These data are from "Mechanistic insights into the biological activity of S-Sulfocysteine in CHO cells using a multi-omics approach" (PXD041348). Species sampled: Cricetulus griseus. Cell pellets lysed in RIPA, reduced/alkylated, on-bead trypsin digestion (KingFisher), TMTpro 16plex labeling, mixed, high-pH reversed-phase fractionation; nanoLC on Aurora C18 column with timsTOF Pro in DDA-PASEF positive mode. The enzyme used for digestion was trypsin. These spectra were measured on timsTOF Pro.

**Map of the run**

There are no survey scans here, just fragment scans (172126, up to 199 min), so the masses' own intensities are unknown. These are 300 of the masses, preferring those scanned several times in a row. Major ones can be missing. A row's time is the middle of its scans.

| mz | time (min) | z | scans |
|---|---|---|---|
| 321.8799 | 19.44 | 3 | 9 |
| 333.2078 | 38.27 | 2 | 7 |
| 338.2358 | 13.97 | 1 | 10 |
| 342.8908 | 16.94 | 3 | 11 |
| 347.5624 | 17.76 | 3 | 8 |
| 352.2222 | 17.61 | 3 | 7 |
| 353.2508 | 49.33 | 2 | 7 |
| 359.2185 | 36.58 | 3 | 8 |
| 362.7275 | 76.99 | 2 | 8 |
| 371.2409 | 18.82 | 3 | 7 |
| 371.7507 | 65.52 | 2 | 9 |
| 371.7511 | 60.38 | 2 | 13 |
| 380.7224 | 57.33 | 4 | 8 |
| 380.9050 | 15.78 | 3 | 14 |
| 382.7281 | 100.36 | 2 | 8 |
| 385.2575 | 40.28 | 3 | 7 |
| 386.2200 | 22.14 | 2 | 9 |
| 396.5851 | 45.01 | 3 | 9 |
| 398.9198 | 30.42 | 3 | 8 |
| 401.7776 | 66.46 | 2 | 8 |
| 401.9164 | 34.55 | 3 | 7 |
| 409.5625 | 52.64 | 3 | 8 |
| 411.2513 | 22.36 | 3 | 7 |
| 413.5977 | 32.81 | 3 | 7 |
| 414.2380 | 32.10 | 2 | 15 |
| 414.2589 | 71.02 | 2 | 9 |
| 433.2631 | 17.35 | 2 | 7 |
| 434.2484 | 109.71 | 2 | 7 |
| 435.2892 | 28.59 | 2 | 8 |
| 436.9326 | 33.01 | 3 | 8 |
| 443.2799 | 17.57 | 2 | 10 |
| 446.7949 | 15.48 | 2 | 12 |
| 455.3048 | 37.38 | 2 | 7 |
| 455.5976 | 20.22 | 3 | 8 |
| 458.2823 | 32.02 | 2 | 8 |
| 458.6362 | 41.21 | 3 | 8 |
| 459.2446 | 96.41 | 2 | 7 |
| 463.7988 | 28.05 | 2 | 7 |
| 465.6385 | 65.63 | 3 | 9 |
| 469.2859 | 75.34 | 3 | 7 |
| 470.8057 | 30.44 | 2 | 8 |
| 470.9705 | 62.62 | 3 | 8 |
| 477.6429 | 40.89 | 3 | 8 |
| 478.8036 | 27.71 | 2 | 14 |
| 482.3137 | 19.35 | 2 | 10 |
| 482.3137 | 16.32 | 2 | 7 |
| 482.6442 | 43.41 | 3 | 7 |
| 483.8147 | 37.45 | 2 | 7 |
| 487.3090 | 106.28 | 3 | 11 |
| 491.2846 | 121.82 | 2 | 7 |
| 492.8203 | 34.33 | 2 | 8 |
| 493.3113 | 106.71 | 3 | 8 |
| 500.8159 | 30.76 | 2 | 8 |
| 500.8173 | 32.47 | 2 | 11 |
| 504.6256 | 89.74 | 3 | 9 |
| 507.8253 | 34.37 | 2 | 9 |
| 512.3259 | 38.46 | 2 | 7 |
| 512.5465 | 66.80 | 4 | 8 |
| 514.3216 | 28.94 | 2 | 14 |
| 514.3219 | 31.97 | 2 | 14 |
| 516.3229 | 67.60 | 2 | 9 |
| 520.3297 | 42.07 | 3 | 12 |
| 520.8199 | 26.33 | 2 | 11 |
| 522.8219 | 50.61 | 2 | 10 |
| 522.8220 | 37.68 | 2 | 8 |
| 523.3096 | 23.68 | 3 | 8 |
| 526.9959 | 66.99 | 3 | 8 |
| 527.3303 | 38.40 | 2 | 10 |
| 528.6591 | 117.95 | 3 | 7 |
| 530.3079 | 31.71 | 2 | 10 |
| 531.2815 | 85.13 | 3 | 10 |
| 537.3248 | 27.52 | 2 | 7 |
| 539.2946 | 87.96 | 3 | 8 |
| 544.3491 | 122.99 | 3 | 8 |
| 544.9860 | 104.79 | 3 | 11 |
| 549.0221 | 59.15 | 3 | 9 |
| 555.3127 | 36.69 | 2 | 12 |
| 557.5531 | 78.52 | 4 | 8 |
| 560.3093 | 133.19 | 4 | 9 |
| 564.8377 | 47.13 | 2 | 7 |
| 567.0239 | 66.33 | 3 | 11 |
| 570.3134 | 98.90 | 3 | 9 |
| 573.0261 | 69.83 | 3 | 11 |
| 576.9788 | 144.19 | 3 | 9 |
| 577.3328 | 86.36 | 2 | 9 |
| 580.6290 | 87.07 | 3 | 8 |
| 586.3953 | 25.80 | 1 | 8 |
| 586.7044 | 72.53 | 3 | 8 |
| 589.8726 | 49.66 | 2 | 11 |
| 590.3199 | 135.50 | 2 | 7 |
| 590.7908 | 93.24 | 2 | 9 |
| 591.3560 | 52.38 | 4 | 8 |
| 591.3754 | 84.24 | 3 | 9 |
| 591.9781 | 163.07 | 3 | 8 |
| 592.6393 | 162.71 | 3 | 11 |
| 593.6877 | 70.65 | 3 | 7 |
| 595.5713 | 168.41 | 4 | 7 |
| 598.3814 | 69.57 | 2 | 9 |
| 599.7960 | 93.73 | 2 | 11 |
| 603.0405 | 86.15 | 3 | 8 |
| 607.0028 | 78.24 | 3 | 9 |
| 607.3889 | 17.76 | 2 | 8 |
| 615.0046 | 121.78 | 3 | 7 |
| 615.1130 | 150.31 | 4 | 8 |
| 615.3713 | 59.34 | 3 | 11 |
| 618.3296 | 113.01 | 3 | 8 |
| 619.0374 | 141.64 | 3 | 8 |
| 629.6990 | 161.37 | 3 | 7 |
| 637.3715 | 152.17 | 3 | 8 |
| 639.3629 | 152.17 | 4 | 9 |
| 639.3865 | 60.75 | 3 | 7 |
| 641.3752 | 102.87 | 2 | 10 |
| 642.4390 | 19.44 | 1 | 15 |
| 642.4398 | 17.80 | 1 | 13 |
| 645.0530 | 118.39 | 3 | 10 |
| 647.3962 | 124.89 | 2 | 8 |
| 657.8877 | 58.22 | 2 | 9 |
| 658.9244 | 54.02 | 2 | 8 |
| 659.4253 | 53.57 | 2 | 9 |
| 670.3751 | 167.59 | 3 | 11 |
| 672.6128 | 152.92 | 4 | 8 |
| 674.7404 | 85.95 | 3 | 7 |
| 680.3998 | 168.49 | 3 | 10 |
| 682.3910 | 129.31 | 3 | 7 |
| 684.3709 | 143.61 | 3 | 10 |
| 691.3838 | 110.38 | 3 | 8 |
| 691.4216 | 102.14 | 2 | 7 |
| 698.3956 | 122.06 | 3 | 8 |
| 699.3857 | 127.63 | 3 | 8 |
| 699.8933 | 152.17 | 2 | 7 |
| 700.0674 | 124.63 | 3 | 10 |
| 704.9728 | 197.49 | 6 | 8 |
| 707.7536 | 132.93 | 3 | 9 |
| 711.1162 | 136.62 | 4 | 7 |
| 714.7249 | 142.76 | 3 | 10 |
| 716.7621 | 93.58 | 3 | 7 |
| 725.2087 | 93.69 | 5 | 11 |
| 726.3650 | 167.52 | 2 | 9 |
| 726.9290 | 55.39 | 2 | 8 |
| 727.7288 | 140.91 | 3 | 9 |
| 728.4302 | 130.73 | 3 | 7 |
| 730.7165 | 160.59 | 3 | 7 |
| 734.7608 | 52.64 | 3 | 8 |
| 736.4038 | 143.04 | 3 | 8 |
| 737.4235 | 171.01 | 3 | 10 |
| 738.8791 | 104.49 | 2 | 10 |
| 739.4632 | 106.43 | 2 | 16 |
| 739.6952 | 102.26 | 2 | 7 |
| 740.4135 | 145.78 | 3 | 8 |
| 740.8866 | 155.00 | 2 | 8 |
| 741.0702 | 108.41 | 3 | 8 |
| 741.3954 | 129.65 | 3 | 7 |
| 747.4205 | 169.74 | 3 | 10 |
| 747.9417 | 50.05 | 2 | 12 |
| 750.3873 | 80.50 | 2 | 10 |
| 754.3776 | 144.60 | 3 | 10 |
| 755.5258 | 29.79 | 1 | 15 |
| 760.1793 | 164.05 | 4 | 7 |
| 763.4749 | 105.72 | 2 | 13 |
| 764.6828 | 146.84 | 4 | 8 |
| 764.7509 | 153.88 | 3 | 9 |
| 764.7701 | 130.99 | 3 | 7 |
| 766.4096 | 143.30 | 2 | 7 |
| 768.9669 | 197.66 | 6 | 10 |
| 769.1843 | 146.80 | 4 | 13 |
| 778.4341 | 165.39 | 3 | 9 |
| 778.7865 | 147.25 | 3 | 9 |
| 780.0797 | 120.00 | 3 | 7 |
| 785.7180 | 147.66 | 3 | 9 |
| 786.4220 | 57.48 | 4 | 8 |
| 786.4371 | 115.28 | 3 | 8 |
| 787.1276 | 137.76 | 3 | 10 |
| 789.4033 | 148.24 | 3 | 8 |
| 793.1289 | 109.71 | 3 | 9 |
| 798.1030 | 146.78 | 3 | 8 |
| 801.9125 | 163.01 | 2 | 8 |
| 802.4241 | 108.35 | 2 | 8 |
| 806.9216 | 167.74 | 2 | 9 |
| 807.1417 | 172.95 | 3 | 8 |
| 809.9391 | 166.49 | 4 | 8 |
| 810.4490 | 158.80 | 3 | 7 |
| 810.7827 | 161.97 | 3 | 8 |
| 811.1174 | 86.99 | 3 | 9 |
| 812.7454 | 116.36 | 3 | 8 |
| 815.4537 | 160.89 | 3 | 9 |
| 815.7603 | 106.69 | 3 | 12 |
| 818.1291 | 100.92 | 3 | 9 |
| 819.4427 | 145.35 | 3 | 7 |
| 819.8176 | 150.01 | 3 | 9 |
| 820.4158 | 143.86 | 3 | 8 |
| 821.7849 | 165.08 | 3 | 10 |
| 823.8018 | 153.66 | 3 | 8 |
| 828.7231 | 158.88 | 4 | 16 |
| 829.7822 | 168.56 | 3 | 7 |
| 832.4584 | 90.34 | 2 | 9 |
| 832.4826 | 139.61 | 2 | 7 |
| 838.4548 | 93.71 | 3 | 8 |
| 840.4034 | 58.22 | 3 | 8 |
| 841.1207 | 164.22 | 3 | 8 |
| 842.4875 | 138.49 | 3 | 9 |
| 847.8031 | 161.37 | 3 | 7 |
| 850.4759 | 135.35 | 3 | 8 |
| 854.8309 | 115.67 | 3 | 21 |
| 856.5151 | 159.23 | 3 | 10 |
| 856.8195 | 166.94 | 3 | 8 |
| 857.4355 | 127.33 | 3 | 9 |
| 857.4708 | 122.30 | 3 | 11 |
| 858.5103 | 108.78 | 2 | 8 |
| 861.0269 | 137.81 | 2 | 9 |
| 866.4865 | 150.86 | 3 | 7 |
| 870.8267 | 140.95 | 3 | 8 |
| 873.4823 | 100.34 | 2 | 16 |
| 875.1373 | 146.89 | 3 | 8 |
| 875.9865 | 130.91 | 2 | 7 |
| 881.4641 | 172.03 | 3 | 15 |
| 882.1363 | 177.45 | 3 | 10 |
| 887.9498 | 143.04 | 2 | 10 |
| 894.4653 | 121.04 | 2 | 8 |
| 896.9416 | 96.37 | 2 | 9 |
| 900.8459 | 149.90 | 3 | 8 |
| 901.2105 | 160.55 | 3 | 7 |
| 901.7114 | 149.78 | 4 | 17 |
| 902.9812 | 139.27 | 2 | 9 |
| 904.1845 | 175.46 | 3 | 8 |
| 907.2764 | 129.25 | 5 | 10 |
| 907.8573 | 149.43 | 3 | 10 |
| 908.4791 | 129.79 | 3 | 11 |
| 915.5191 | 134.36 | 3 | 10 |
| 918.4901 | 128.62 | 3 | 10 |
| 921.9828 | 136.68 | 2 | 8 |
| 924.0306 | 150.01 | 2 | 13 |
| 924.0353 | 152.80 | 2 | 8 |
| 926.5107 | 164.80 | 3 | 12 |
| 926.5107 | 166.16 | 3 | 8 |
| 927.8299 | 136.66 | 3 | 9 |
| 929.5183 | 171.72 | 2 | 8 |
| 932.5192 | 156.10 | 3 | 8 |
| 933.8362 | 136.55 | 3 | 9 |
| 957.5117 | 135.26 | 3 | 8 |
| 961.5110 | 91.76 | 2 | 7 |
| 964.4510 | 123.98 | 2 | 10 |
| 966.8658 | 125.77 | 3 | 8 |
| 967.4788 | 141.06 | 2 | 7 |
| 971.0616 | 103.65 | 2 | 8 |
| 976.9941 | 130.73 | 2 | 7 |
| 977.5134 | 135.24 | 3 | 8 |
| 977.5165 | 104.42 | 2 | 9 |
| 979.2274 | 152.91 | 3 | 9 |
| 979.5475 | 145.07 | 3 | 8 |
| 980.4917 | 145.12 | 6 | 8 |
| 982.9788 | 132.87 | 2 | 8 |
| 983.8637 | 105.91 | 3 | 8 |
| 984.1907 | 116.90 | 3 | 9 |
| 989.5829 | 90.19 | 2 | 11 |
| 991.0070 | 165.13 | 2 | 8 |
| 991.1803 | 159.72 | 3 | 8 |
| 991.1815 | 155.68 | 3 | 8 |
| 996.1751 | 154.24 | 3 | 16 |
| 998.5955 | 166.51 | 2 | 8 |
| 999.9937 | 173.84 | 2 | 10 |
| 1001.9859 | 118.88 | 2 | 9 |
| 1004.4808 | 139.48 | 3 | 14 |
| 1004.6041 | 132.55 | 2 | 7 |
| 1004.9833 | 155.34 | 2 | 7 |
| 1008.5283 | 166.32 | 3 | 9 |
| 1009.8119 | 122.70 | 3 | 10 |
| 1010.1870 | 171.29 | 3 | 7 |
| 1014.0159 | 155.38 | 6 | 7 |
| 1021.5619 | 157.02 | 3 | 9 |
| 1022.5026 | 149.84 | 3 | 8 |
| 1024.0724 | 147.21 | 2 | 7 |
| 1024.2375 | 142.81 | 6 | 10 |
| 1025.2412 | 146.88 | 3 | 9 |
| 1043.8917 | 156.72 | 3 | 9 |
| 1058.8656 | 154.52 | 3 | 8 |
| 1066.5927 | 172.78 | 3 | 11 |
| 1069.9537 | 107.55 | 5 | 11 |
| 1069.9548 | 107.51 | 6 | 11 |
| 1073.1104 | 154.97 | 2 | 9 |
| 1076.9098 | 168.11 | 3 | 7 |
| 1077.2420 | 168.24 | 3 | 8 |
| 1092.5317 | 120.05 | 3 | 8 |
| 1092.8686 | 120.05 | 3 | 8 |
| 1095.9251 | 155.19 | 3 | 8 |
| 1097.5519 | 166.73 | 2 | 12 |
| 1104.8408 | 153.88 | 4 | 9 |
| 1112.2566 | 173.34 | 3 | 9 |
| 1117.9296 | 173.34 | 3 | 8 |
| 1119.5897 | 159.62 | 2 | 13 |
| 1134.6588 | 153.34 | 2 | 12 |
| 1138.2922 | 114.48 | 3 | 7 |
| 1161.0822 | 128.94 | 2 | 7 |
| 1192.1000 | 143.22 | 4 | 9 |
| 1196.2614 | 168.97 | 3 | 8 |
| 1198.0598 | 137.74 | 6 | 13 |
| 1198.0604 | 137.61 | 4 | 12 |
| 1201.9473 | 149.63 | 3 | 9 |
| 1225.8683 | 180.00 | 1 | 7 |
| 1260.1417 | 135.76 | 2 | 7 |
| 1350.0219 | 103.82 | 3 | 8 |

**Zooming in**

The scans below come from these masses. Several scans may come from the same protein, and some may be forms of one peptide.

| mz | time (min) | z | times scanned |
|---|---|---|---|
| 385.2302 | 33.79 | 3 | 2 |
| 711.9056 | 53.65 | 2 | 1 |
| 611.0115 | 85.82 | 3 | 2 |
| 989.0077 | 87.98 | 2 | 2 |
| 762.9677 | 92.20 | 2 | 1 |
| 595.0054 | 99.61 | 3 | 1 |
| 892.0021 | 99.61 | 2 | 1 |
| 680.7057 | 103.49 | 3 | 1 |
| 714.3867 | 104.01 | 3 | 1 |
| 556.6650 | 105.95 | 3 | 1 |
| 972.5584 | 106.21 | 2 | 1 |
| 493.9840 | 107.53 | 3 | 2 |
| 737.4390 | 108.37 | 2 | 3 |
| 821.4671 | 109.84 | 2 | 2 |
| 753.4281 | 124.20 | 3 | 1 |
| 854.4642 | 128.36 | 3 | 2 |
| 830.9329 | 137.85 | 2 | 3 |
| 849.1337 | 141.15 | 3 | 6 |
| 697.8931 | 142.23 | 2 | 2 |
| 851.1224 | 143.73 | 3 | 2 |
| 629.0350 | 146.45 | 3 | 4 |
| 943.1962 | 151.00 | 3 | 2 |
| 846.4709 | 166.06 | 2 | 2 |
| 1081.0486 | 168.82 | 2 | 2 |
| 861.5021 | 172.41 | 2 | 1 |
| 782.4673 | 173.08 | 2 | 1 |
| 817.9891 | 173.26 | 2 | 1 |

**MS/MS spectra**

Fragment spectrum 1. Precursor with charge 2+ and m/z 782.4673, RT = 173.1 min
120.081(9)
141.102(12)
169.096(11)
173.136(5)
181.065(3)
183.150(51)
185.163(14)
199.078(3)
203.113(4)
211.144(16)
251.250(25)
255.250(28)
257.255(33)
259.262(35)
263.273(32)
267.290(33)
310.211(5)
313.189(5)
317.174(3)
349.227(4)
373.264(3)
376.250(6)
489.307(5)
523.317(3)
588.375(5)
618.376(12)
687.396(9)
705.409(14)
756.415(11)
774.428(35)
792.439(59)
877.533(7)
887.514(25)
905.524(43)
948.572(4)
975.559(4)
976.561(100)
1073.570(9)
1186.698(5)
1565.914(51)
Annotation:
y5 588.375
b1 +(tmtpro)-A 376.250
b3 +LE 618.376
b4 +S 705.409
b5 +S 792.439
b6 +I 905.524
b7 +A 976.561
b9 +PI 1186.698
b4-H2O 687.396
b5-H2O 774.428
b6-H2O 887.514
a6 877.533
a7 948.572
int. AP-CO 141.102
int. AP 169.096
int. PI-CO 183.150
int. PI 211.144
int. PIV 310.211
F immonium 120.081
Best candidate: (tmtpro)-ALESSIAPIVIF
Probability correct: 99%

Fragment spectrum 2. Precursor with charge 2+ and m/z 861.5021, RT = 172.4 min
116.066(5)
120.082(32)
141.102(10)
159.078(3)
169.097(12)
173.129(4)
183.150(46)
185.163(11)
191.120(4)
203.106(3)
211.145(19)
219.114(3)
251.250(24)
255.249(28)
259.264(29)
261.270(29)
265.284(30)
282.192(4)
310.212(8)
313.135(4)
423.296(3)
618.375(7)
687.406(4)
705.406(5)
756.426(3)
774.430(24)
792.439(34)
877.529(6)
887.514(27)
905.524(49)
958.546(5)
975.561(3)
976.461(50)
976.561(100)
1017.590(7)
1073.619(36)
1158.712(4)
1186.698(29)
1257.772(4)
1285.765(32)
Compared with scan 1, the neutral mass is about 158.07 Da heavier. Shared peaks include scan 1's b3, b4, b5, b6, b7 and b9.
Annotation:
y10 1017.590
b3 +(tmtpro)-ALE 618.375
b4 +S 705.406
b5 +S 792.439
b6 +I 905.524
b7 +A 976.561
b8 +P 1073.619
b9 +I 1186.698
b10 +V 1285.765
y2-H2O 159.078
b5-H2O 774.430
b6-H2O 887.514
b7-H2O 958.546
a6 877.529
a10 1257.772
int. AP-CO 141.102
int. AP 169.097
int. PI-CO 183.150
int. PI 211.145
int. FA 219.114
int. PIV 310.212
int. PIVI 423.296
F immonium 120.082
Best candidate: (tmtpro)-ALESSIAPIVIFAS
Probability correct: 99%

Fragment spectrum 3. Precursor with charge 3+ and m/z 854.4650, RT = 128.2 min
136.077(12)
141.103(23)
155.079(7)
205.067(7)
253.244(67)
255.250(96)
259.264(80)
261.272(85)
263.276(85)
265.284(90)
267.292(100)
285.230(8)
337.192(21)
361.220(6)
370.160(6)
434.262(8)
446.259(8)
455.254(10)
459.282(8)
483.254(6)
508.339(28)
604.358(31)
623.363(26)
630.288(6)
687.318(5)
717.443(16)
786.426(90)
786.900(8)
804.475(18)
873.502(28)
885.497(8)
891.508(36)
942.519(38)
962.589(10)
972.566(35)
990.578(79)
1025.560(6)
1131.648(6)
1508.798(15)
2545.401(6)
Annotation:
y2 +GK(tmtpro) 508.339
y3 +D 623.363
y4 +Y 786.426
y5 +V 885.497
y6 +G 942.519
b3 +(tmtpro)-ELG 604.358
b4 +L 717.443
b5 +S 804.475
b6 +S 891.508
b7 +V 990.578
y7-CH4SO 1025.560
b6-H2O 873.502
b7-H2O 972.566
int. PASGGL 483.254
Y immonium 136.077
Best candidate: (tmtpro)-ELGLSSVPASGGLM(ox)GVYDGK(tmtpro)
Probability correct: 99%

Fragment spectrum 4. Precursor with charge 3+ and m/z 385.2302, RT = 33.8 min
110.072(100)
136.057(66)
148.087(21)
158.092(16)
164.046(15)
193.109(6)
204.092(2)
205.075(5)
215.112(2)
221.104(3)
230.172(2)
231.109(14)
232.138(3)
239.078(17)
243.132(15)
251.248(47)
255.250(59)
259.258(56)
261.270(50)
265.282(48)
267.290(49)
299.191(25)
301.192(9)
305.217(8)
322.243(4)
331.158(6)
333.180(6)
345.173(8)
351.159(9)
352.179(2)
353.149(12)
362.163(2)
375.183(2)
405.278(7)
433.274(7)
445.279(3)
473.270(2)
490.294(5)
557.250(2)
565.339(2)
Annotation: -
Best candidate: unknown

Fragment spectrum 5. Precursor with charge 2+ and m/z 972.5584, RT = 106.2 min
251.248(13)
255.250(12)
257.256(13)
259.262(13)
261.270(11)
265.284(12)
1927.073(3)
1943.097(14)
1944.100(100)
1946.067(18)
Annotation:
prec 1944.100
Best candidate: (tmtpro)-LFNLSK(tmtpro)EDDVR
Probability correct: 60%
Alternatives: another sequence or form - 40%

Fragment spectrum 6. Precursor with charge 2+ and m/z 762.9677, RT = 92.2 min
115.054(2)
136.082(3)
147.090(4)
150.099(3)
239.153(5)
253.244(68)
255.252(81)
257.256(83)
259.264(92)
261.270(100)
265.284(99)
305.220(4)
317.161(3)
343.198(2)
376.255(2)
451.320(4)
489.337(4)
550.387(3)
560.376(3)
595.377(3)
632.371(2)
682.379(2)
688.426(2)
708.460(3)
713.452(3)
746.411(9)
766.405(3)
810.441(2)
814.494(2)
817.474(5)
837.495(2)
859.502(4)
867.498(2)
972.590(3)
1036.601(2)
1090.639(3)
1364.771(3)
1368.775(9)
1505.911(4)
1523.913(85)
Annotation:
y1 +K(tmtpro) 451.320
y3 +GS 595.377
y4 +L 708.460
y5 +E 837.495
y7 +AQ 1036.601
b1 +(tmtpro)-A 376.255
b2 +I 489.337
b3 +A 560.376
b4 +Q 688.426
b5 +E 817.474
Best candidate: (tmtpro)-AIAQELGSK(tmtpro)
Probability correct: 90%

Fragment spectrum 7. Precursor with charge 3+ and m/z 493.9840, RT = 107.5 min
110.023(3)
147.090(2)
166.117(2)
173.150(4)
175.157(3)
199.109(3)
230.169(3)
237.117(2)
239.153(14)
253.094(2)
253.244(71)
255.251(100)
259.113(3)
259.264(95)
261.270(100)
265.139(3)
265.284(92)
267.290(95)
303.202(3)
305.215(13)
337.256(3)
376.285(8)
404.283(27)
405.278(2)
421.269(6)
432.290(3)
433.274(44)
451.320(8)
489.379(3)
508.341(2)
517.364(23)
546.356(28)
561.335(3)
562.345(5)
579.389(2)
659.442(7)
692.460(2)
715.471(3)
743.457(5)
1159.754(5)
Annotation:
y1 +K(tmtpro) 451.320
y3 +LQ 692.460
b1 +(tmtpro)-Q 433.274
b2 +L 546.356
b3 +L 659.442
y2-NH3 562.345
a1 405.278
intact tag 305.215
Best candidate: (tmtpro)-QLLELQK(tmtpro)
Probability correct: 75%
Alternatives: another sequence or form - 25%

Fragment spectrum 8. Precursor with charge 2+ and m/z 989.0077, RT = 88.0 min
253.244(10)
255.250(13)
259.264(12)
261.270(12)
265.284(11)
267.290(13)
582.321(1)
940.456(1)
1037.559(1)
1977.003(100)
Annotation:
y6 1037.559
b2 +(tmtpro)-NY 582.321
b5 +PC(cam)T 940.456
prec 1977.003
Best candidate: (tmtpro)-NYPC(cam)TPESLC(cam)K(tmtpro)
Probability correct: 60%
Alternatives: another sequence or form - 40%

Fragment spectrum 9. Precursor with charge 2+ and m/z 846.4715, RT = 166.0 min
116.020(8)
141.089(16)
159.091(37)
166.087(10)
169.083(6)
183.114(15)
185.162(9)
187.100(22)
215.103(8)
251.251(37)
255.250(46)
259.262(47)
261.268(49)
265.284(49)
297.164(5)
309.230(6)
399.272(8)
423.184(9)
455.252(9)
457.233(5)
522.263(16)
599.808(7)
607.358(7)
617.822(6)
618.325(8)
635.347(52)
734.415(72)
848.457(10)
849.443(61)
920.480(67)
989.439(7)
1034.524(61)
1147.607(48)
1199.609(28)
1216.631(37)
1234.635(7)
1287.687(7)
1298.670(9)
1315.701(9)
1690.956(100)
Annotation:
b2 +(tmtpro)-GC(cam) 522.263
b3 +I 635.347
b4 +V 734.415
b5 +D 849.443
b6 +A 920.480
b7 +N 1034.524
b8 +L 1147.607
b9 +S 1234.635
b9-H2O 1216.631
b10-H2O 1315.701
a3 607.358
int. VD 215.103
Best candidate: (tmtpro)-GC(cam)IVDANLSVLNL
Probability correct: 99%

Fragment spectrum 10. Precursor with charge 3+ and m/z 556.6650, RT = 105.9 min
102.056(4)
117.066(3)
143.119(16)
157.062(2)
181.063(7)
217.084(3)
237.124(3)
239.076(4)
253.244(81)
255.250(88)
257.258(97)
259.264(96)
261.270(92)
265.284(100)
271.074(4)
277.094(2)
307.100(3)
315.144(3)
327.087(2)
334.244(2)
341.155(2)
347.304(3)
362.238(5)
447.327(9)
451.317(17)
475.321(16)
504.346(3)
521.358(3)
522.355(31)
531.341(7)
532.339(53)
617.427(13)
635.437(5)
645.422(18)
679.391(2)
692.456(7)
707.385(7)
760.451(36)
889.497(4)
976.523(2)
Annotation:
y1 +K(tmtpro) 451.317
y2 +A 522.355
y3 +L 635.437
y4 +G 692.456
b1 +(tmtpro)-G 362.238
b2 +L 475.321
b3 +G 532.339
b4 +L 645.422
b5 +D 760.451
b6 +E 889.497
b7 +S 976.523
y3-H2O 617.427
a1 334.244
a2 447.327
a3 504.346
E immonium 102.056
Best candidate: (tmtpro)-GLGLDESGLAK(tmtpro)
Probability correct: 99%

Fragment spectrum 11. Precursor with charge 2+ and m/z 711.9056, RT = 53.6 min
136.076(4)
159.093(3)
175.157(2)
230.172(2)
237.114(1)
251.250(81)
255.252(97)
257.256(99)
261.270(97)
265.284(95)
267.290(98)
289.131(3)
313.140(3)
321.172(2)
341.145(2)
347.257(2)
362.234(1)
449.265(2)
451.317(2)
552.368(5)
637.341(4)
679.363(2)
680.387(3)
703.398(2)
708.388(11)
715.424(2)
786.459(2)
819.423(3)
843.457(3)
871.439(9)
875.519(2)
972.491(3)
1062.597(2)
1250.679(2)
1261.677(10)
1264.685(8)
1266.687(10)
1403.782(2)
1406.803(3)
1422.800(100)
Annotation:
y1 +K(tmtpro) 451.317
y2 +T 552.368
y3 +Y 715.424
y4 +A 786.459
b1 +(tmtpro)-G 362.234
b2 +S 449.265
b4 +TS 637.341
b5 +A 708.388
b6 +Y 871.439
b7 +T 972.491
a5 680.387
prec-NH3++ 703.398
prec 1422.800
Y immonium 136.076
Best candidate: (tmtpro)-GSTSAYTK(tmtpro)
Probability correct: 90%

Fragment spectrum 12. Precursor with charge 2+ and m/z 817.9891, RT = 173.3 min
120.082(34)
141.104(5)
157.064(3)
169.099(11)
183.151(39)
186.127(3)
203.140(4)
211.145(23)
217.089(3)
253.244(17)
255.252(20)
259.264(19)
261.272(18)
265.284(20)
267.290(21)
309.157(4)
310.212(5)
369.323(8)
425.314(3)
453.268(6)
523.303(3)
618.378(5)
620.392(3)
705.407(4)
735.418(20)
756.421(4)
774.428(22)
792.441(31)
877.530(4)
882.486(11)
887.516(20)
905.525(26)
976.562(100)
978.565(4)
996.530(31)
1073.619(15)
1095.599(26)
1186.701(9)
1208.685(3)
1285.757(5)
Relative to scan 1, this peptide measures about 71.04 Da heavier. Recurring here: that scan's b3, b4, b5, b6, b7 and b9.
Annotation:
b3 +(tmtpro)-ALE 618.378
b4 +S 705.407
b5 +S 792.441
b6 +I 905.525
b7 +A 976.562
b8 +P 1073.619
b9 +I 1186.701
b10 +V 1285.757
b5-H2O 774.428
b6-H2O 887.516
a6 877.530
int. PI-CO 183.151
int. PI 211.145
int. PIV 310.212
F immonium 120.082
Best candidate: (tmtpro)-ALESSIAPIVIFA
Probability correct: 99%

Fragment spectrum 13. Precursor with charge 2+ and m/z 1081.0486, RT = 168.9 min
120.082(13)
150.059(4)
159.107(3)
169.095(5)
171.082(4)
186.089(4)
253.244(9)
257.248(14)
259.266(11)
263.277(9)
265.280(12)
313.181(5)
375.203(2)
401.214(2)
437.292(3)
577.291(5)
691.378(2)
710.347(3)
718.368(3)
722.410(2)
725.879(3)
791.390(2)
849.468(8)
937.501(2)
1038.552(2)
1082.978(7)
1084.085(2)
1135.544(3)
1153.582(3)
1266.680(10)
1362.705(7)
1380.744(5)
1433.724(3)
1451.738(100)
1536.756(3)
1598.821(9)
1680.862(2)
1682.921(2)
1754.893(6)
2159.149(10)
Annotation:
y1 +M 150.059
y7 710.347
b4 722.410
b6 +QS 937.501
b7 +T 1038.552
b8 +D 1153.582
b9 +L 1266.680
b11 +NA 1451.738
b12 +F 1598.821
b14 +VG 1754.893
b10-H2O 1362.705
b11-H2O 1433.724
b13-NH3 1680.862
int. AFVG 375.203
F immonium 120.082
Best candidate: (tmtpro)-VNFGQSTDLNAFVGAVSM
Probability correct: 99%

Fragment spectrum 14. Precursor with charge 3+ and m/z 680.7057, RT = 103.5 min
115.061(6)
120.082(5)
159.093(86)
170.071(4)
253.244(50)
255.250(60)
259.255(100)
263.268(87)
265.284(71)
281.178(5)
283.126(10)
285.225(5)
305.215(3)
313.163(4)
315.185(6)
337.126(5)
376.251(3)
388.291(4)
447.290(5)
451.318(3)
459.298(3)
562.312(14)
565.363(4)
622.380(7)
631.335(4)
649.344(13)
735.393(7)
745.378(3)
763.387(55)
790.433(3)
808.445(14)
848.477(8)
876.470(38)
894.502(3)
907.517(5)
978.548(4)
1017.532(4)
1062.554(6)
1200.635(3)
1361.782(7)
Annotation:
y1 +K(tmtpro) 451.318
y2 +N 565.363
y3 +G 622.380
y5 +EG 808.445
y6 +V 907.517
y7 +A 978.548
b1 +(tmtpro)-A 376.251
b2 +A 447.290
b3 +D 562.312
b4 +S 649.344
b5 +N 763.387
b6 +L 876.470
b7 +W 1062.554
y5-H2O 790.433
b4-H2O 631.335
b5-H2O 745.378
a5 735.393
a6 848.477
W immonium 159.093
intact tag 305.215
Best candidate: (tmtpro)-AADSNLWAVEGGNK(tmtpro)
Probability correct: 99%

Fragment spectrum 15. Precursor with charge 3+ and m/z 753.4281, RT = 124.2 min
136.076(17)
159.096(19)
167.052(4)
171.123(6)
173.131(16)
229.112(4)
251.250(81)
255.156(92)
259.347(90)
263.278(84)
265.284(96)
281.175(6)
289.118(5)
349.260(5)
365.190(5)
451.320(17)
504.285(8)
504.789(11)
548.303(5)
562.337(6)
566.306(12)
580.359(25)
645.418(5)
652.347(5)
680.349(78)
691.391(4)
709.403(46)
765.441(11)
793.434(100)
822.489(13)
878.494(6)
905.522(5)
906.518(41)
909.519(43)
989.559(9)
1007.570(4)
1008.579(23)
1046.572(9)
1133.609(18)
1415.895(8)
Annotation:
y1 +K(tmtpro) 451.320
y2 +E 580.359
y3 +E 709.403
y4 +I 822.489
y5 +S 909.519
y6 +V 1008.579
y6++ 504.789
b3 +(tmtpro)-SSS 566.306
b4 +N 680.349
b5 +L 793.434
b6 +I 906.518
b7 +T 1007.570
y3-H2O 691.391
b3-H2O 548.303
b7-H2O 989.559
b8-H2O 1046.572
b9-H2O 1133.609
a5 765.441
Best candidate: (tmtpro)-SSSNLITGSVVSIEEK(tmtpro)
Probability correct: 99%

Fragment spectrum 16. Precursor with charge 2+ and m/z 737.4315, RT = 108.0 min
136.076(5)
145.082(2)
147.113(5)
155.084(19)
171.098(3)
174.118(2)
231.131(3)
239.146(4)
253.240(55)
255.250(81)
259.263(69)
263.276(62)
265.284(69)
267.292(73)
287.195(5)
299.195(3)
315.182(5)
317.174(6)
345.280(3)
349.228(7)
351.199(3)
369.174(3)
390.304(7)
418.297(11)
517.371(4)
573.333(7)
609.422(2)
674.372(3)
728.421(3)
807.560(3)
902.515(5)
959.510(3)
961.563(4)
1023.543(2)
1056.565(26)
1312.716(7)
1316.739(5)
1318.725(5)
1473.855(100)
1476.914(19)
Annotation:
y5 573.333
y9 959.510
y10 +P 1056.565
b1 +(tmtpro)-I 418.297
a1 390.304
prec-H2O++ 728.421
prec 1473.855
Best candidate: (tmtpro)-IPGLTDTTVPR
Probability correct: 90%

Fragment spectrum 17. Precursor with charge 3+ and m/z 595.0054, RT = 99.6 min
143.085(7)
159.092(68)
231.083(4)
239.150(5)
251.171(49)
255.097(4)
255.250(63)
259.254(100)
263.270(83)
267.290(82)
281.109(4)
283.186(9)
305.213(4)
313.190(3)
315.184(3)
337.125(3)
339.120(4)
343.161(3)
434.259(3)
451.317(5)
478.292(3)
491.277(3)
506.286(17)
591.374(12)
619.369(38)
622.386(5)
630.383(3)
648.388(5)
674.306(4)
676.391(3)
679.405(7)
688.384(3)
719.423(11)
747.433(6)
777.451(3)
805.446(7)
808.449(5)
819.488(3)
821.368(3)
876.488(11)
Compared with scan 14, this peptide measures about 257.10 Da lighter. The peaks in common include scan 14's y1, y3 and y5. Moved by the same mass: that scan's b5 to 506.286 (b2 here), b6 to 619.369 (b3 here), b7 to 805.446 (b4 here).
Annotation:
y1 +K(tmtpro) 451.317
y2++ +N 283.186
y3 +G 622.386
y4 +G 679.405
y5 +E 808.449
b2 +(tmtpro)-SN 506.286
b3 +L 619.369
b4 +W 805.446
b5 +A 876.488
a2 478.292
a3 591.374
a4 777.451
int. VEGG 343.161
W immonium 159.092
intact tag 305.213
Best candidate: (tmtpro)-SNLWAVEGGNK(tmtpro)
Probability correct: 99%

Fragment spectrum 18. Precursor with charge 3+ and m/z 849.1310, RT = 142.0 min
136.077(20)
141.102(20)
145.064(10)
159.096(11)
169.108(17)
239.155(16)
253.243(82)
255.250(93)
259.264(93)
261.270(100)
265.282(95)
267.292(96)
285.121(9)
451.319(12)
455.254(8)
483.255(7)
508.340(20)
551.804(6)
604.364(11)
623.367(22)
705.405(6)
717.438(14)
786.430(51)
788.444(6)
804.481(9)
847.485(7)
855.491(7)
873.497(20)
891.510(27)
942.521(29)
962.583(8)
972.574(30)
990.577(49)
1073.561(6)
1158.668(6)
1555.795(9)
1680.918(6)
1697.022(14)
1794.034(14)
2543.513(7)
Relative to scan 3, the neutral mass is about 16.00 Da lighter. Recurring here: scan 3's b4, b5, b6, b7, y2, y3, y4 and y6.
Annotation:
y1 +K(tmtpro) 451.319
y2 +G 508.340
y3 +D 623.367
y4 +Y 786.430
y6 +GV 942.521
y7 +M 1073.561
y13 1555.795
b3 +(tmtpro)-ELG 604.364
b4 +L 717.438
b5 +S 804.481
b6 +S 891.510
b7 +V 990.577
b9 +PA 1158.668
b6-H2O 873.497
b7-H2O 972.574
a7 962.583
int. PASGGL 483.255
Y immonium 136.077
Best candidate: (tmtpro)-ELGLSSVPASGGLMGVYDGK(tmtpro)
Probability correct: 99%

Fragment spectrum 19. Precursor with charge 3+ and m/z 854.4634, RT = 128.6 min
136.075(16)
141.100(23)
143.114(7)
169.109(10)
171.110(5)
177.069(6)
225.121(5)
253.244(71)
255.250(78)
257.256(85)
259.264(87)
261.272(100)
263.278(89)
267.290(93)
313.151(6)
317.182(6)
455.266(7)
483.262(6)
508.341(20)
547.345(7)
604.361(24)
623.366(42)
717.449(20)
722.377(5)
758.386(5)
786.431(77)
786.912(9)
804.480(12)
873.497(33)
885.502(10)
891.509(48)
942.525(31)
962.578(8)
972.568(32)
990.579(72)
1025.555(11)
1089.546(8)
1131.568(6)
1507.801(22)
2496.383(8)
Same precursor as scan 3 and at about the same time. The peaks in common include scan 3's b5, b6, b7, y2, y3, y4, y5 and y6.
Annotation:
y2 +GK(tmtpro) 508.341
y3 +D 623.366
y4 +Y 786.431
y5 +V 885.502
y6 +G 942.525
y7 +M(ox) 1089.546
b2 +(tmtpro)-EL 547.345
b3 +G 604.361
b4 +L 717.449
b5 +S 804.480
b6 +S 891.509
b7 +V 990.579
y7-CH4SO 1025.555
y13-CH4SO 1507.801
b6-H2O 873.497
b7-H2O 972.568
a7 962.578
int. PASG 313.151
Y immonium 136.075
Best candidate: (tmtpro)-ELGLSSVPASGGLM(ox)GVYDGK(tmtpro)
Probability correct: 99%

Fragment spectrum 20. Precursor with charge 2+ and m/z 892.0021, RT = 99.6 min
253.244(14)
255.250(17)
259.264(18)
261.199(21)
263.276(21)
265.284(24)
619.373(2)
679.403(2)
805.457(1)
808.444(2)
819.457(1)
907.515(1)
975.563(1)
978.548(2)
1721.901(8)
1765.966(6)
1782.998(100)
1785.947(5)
The same neutral mass as scan 17, in a different charge state and at about the same time. Shared peaks include that scan's b3, b4, y4 and y5.
Annotation:
y4 679.403
y5 +E 808.444
y6 +V 907.515
y7 +A 978.548
b3 +(tmtpro)-SNL 619.373
b4 +W 805.457
b6 +AV 975.563
prec 1782.998
Best candidate: (tmtpro)-SNLWAVEGGNK(tmtpro)
Probability correct: 90%

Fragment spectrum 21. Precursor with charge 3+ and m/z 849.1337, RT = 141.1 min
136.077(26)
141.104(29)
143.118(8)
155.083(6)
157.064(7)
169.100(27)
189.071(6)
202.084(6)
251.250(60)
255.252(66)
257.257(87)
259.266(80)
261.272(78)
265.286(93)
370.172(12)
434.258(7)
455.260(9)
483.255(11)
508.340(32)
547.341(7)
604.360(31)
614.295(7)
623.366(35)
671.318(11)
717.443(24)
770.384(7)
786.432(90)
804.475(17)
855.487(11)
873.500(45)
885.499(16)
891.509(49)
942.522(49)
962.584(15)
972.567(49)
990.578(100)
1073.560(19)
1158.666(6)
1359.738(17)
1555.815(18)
Same precursor as scan 18. Recurring here: scan 18's b7, b9, y2, y3, y4, y6, y7 and y13.
Annotation:
y2 +GK(tmtpro) 508.340
y3 +D 623.366
y4 +Y 786.432
y5 +V 885.499
y6 +G 942.522
y7 +M 1073.560
y13 1555.815
b1 +(tmtpro)-E 434.258
b2 +L 547.341
b3 +G 604.360
b4 +L 717.443
b5 +S 804.475
b6 +S 891.509
b7 +V 990.578
b9 +PA 1158.666
b12 +SGG 1359.738
b6-H2O 873.500
b7-H2O 972.567
a7 962.584
int. MG 189.071
int. SGG 202.084
int. PASGG 370.172
int. PASGGL 483.255
Y immonium 136.077
Best candidate: (tmtpro)-ELGLSSVPASGGLMGVYDGK(tmtpro)
Probability correct: 99%

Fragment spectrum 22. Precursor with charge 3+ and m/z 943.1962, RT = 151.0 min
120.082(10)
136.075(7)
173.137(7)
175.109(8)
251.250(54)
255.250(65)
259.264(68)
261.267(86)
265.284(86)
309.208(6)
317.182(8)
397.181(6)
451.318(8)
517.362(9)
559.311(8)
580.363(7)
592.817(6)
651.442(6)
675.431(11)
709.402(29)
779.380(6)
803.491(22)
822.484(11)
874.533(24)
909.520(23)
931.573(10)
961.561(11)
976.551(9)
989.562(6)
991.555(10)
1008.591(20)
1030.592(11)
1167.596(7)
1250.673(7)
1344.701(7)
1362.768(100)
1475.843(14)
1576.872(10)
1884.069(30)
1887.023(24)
Relative to scan 15, the neutral mass is about 569.30 Da heavier. Recurring here: that scan's y1, y2, y3, y4, y5 and y6. Moved by the same mass: that scan's b5 to 1362.768 (b11 here), b6 to 1475.843 (b12 here), b7 to 1576.872 (b13 here).
Annotation:
y1 +K(tmtpro) 451.318
y2 +E 580.363
y3 +E 709.402
y4 +I 822.484
y5 +S 909.520
y6 +V 1008.591
b4 675.431
b5 +Q 803.491
b6 +A 874.533
b7 +S 961.561
b11 1362.768
b12 +I 1475.843
b13 +T 1576.872
y6-NH3 991.555
b8-H2O 1030.592
Best candidate: (tmtpro)-SGLLQASSSNLITGSVVSIEEK(tmtpro)
Probability correct: 99%

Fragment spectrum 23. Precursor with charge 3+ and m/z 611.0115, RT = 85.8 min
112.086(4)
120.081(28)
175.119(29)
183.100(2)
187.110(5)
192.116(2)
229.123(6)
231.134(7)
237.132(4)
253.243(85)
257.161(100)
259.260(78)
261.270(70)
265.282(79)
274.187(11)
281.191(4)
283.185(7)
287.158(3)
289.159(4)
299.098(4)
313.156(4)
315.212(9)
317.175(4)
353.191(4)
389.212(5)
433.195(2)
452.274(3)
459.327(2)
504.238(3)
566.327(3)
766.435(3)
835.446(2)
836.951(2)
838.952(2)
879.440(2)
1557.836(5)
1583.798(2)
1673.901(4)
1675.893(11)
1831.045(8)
Annotation:
y1 +R 175.119
y2 +V 274.187
y3 +D 389.212
y4 +D 504.238
b1 +(tmtpro)-F 452.274
b2 +N 566.327
b4 +LS 766.435
b8 1557.836
y2-NH3 257.161
R-NH3 immonium 112.086
F immonium 120.081
Best candidate: (tmtpro)-FNLSK(tmtpro)EDDVR
Probability correct: 99%

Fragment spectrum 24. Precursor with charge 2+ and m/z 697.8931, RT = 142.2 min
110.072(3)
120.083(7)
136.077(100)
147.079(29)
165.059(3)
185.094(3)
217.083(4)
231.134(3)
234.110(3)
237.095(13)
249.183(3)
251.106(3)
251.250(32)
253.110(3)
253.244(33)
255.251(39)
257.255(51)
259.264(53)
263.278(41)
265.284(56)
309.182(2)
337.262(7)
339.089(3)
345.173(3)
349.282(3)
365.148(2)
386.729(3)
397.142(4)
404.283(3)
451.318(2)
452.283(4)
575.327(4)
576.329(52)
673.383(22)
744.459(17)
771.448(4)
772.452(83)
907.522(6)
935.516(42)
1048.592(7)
Annotation:
y1 +Q 147.079
y2 +S 234.110
b1 +(tmtpro)-V 404.283
b3 +GD 576.329
b4 +P 673.383
b5 +V 772.452
b6 +Y 935.516
b7 +L 1048.592
y2-NH3 217.083
a5 744.459
a6 907.522
Y immonium 136.077
Best candidate: (tmtpro)-VGDPVYLLSQ
Probability correct: 99%

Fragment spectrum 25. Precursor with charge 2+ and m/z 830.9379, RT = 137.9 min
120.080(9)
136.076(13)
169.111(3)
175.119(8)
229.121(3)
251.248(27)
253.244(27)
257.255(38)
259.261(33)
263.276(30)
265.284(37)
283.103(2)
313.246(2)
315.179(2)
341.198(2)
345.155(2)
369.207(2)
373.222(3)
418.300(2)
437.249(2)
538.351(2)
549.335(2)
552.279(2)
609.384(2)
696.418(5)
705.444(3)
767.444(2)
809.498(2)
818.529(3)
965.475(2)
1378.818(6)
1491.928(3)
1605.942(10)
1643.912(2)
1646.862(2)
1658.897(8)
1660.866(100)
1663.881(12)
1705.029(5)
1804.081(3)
Annotation:
y1 +R 175.119
y3 +YV 437.249
y4 +D 552.279
y9 965.475
b1 +(tmtpro)-L 418.300
b2 +M 549.335
b3 +F 696.418
b4 +A 767.444
prec 1660.866
F immonium 120.080
Y immonium 136.076
Best candidate: (tmtpro)-LMFAIGGDDYVR
Probability correct: 90%

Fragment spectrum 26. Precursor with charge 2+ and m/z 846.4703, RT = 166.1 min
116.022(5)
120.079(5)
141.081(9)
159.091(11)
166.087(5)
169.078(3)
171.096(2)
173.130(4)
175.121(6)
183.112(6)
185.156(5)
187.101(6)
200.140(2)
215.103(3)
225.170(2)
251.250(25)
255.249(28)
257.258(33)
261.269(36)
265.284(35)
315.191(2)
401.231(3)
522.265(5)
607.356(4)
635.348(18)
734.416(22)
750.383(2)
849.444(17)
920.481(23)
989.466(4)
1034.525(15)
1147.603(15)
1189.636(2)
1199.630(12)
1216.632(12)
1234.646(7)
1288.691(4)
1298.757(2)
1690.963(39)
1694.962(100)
The same precursor as scan 9 and at about the same time. Recurring here: that scan's b2, b3, b4, b5, b6, b7, b8 and b9.
Annotation:
b2 +(tmtpro)-GC(cam) 522.265
b3 +I 635.348
b4 +V 734.416
b5 +D 849.444
b6 +A 920.481
b7 +N 1034.525
b8 +L 1147.603
b9 +S 1234.646
b9-H2O 1216.632
a3 607.356
Best candidate: (tmtpro)-GC(cam)IVDANLSVLNL
Probability correct: 99%

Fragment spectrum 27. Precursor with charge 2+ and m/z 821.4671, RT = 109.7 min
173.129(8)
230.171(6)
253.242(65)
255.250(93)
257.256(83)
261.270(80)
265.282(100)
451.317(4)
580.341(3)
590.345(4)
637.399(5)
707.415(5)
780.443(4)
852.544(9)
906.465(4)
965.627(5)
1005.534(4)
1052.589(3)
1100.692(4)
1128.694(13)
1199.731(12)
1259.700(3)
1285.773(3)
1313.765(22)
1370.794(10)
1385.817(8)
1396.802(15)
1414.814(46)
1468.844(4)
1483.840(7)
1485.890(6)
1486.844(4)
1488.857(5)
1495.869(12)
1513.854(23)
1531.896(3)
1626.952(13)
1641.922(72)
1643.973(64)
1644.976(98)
Annotation:
y1 +K(tmtpro) 451.317
y2 +W 637.399
y6 1052.589
b3 +(tmtpro)-AVD 590.345
b6 +GMQ 906.465
b7 +V 1005.534
prec 1641.922
Best candidate: (tmtpro)-AVDGMQVWK(tmtpro)
Probability correct: 90%

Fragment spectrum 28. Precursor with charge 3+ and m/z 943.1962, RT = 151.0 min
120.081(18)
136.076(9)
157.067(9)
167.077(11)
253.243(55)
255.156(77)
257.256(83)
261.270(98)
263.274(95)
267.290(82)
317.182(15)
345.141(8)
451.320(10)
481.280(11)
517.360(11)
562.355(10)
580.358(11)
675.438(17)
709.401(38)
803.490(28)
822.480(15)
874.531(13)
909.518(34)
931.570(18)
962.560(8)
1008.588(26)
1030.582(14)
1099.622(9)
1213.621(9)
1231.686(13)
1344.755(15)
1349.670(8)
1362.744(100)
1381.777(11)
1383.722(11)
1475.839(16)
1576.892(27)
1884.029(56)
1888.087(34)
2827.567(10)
The same precursor as scan 22 and at about the same time. Shared peaks include that scan's b12, b13, y1, y2, y3, y4, y5 and y6.
Annotation:
y1 +K(tmtpro) 451.320
y2 +E 580.358
y3 +E 709.401
y4 +I 822.480
y5 +S 909.518
y6 +V 1008.588
b3 +(tmtpro)-SGL 562.355
b4 +L 675.438
b5 +Q 803.490
b6 +A 874.531
b11 1362.744
b12 +I 1475.839
b13 +T 1576.892
b8-H2O 1030.582
b11-H2O 1344.755
Best candidate: (tmtpro)-SGLLQASSSNLITGSVVSIEEK(tmtpro)
Probability correct: 99%

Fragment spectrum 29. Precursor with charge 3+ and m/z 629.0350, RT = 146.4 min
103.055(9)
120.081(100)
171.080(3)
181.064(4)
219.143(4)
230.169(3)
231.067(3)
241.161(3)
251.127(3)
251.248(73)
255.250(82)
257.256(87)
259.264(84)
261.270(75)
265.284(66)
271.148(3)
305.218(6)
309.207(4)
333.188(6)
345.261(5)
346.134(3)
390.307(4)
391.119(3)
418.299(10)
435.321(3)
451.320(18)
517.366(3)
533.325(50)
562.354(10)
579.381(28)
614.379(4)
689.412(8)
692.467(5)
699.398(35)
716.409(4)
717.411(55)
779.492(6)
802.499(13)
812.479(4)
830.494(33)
Annotation:
y1 +K(tmtpro) 451.320
y2 +Q 579.381
y3 +L 692.467
y4 +S 779.492
b1 +(tmtpro)-L 418.299
b2 +D 533.325
b4 +PS 717.411
b5 +I 830.494
y2-NH3 562.354
b4-H2O 699.398
b5-H2O 812.479
a1 390.307
a4 689.412
a5 802.499
F immonium 120.081
Best candidate: (tmtpro)-LDPSIFESLQK(tmtpro)
Probability correct: 99%

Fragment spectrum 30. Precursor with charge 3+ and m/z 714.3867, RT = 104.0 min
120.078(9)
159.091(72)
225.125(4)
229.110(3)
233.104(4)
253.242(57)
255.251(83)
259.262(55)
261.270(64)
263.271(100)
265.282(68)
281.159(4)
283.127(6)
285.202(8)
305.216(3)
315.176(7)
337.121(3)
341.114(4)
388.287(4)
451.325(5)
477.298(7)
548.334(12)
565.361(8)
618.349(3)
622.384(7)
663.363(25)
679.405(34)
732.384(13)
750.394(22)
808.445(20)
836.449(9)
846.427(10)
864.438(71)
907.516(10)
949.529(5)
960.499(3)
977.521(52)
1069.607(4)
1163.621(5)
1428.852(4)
Compared with scan 14, this peptide measures about 101.04 Da heavier. Recurring here: scan 14's y2, y3, y5 and y6. Shifted by that mass: scan 14's b1 to 477.298 (b2 here), b2 to 548.334 (b3 here), b3 to 663.363 (b4 here), b4 to 750.394 (b5 here), b5 to 864.438 (b6 here).
Annotation:
y2 +NK(tmtpro) 565.361
y3 +G 622.384
y4 +G 679.405
y5 +E 808.445
y6 +V 907.516
b2 +(tmtpro)-TA 477.298
b3 +A 548.334
b4 +D 663.363
b5 +S 750.394
b6 +N 864.438
b7 +L 977.521
b5-H2O 732.384
b6-H2O 846.427
b7-NH3 960.499
a7 949.529
W immonium 159.091
intact tag 305.216
Best candidate: (tmtpro)-TAADSNLWAVEGGNK(tmtpro)
Probability correct: 99%

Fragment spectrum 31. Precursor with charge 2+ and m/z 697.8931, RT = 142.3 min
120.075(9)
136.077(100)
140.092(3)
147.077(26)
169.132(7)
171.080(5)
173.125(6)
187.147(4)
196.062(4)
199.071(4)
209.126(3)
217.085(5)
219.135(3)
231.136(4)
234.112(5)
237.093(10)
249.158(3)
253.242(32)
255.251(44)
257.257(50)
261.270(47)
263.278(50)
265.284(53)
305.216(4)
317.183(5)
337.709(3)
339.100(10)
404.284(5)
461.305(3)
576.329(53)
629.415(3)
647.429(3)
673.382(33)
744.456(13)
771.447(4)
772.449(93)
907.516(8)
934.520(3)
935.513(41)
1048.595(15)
The same precursor as scan 24 and at about the same time. Recurring here: scan 24's b1, b3, b4, b5, b6, b7 and y1.
Annotation:
y1 +Q 147.077
b1 +(tmtpro)-V 404.284
b2 +G 461.305
b3 +D 576.329
b4 +P 673.382
b5 +V 772.449
b6 +Y 935.513
b7 +L 1048.595
a5 744.456
a6 907.516
Y immonium 136.077
intact tag 305.216
Best candidate: (tmtpro)-VGDPVYLLSQ
Probability correct: 99%

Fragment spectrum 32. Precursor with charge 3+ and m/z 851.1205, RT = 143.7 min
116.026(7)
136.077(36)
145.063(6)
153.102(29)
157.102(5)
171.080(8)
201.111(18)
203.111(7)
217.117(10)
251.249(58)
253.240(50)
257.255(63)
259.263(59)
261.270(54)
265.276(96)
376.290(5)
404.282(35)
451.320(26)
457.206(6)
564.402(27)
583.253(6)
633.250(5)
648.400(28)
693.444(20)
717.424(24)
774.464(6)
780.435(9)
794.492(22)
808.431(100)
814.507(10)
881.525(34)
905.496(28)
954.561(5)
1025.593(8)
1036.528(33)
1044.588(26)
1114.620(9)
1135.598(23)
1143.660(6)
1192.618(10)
Annotation:
y1 +K(tmtpro) 451.320
y2 +I 564.402
y3 +E 693.444
y4 +T 794.492
y5 +S 881.525
y6 +Y 1044.588
y7 +V 1143.660
b1 +(tmtpro)-V 404.282
b3 +PF 648.400
b4 +C(cam) 808.431
b5 +P 905.496
b6 +M 1036.528
b7 +V 1135.598
b8 +G 1192.618
a1 376.290
a4 780.435
int. PFC(cam)PM 633.250
Y immonium 136.077
Best candidate: (tmtpro)-VPFC(cam)PMVGSEVYSTEIK(tmtpro)
Probability correct: 99%

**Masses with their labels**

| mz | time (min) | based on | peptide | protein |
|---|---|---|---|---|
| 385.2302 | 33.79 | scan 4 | not assigned | - |
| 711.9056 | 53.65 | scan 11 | (tmtpro)-GSTSAYTK(tmtpro) | Snupn |
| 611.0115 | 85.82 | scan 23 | (tmtpro)-FNLSK(tmtpro)EDDVR | Rps6 |
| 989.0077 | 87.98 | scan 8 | (tmtpro)-NYPC(cam)TPESLC(cam)K(tmtpro) (uncertain) | Snupn, if the peptide is right |
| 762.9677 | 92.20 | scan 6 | (tmtpro)-AIAQELGSK(tmtpro) | Ruvbl1 |
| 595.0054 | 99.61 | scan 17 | (tmtpro)-SNLWAVEGGNK(tmtpro) | Pcyox1 |
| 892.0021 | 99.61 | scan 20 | (tmtpro)-SNLWAVEGGNK(tmtpro) | Pcyox1 |
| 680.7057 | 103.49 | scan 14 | (tmtpro)-AADSNLWAVEGGNK(tmtpro) | Pcyox1 |
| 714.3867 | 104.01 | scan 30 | (tmtpro)-TAADSNLWAVEGGNK(tmtpro) | Pcyox1 |
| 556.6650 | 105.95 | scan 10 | (tmtpro)-GLGLDESGLAK(tmtpro) | Ruvbl1 |
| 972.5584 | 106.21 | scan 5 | (tmtpro)-LFNLSK(tmtpro)EDDVR (uncertain) | Rps6, if the peptide is right |
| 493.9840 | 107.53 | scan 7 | (tmtpro)-QLLELQK(tmtpro) (uncertain) | Snupn, if the peptide is right |
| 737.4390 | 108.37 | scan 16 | (tmtpro)-IPGLTDTTVPR | Rps6 |
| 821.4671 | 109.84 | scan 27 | (tmtpro)-AVDGMQVWK(tmtpro) | Pcyox1 |
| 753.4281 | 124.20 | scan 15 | (tmtpro)-SSSNLITGSVVSIEEK(tmtpro) | Pcyox1 |
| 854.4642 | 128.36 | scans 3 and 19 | (tmtpro)-ELGLSSVPASGGLM(ox)GVYDGK(tmtpro) | Pcyox1 |
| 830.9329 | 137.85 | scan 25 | (tmtpro)-LMFAIGGDDYVR | Pcyox1 |
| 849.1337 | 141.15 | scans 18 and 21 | (tmtpro)-ELGLSSVPASGGLMGVYDGK(tmtpro) | Pcyox1 |
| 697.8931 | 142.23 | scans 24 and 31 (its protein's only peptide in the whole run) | (tmtpro)-VGDPVYLLSQ | Mtarc1 (rests on one peptide) |
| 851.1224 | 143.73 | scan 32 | (tmtpro)-VPFC(cam)PMVGSEVYSTEIK(tmtpro) | Ruvbl1 |
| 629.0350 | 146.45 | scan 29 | (tmtpro)-LDPSIFESLQK(tmtpro) | Ruvbl1 |
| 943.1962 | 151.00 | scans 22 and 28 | (tmtpro)-SGLLQASSSNLITGSVVSIEEK(tmtpro) | Pcyox1 |
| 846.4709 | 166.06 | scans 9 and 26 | (tmtpro)-GC(cam)IVDANLSVLNL | Rps6 |
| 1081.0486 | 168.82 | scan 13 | (tmtpro)-VNFGQSTDLNAFVGAVSM | Pcyox1 |
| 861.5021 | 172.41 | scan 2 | (tmtpro)-ALESSIAPIVIFAS | Ruvbl1 |
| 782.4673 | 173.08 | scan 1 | (tmtpro)-ALESSIAPIVIF | Ruvbl1 |
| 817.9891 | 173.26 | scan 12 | (tmtpro)-ALESSIAPIVIFA | Ruvbl1 |

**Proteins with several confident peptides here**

- Scans 1, 2, 6, 10, 12, 29 and 32: 7 peptides of RuvB-like helicase (Ruvbl1, G3HIC5). These scans cover residues 23-33, 82-107, 172-182 and 318-331 of its 456 residues.
- Scans 3, 13, 14, 15, 17, 18, 19, 20, 21, 22, 25, 27, 28 and 30: 9 peptides of Prenylcysteine oxidase 1 (Pcyox1, G3HXK8). These scans cover residues 105-124, 182-193, 223-255, 259-280 and 398-406 of its 505 residues.
- Scans 9, 16, 23 and 26: 3 peptides of 40S ribosomal protein S6 (Rps6, A0A9J7JG50). These scans cover residues 99-111, 121-131 and 145-154 of its 249 residues. Scan 5 may belong here too.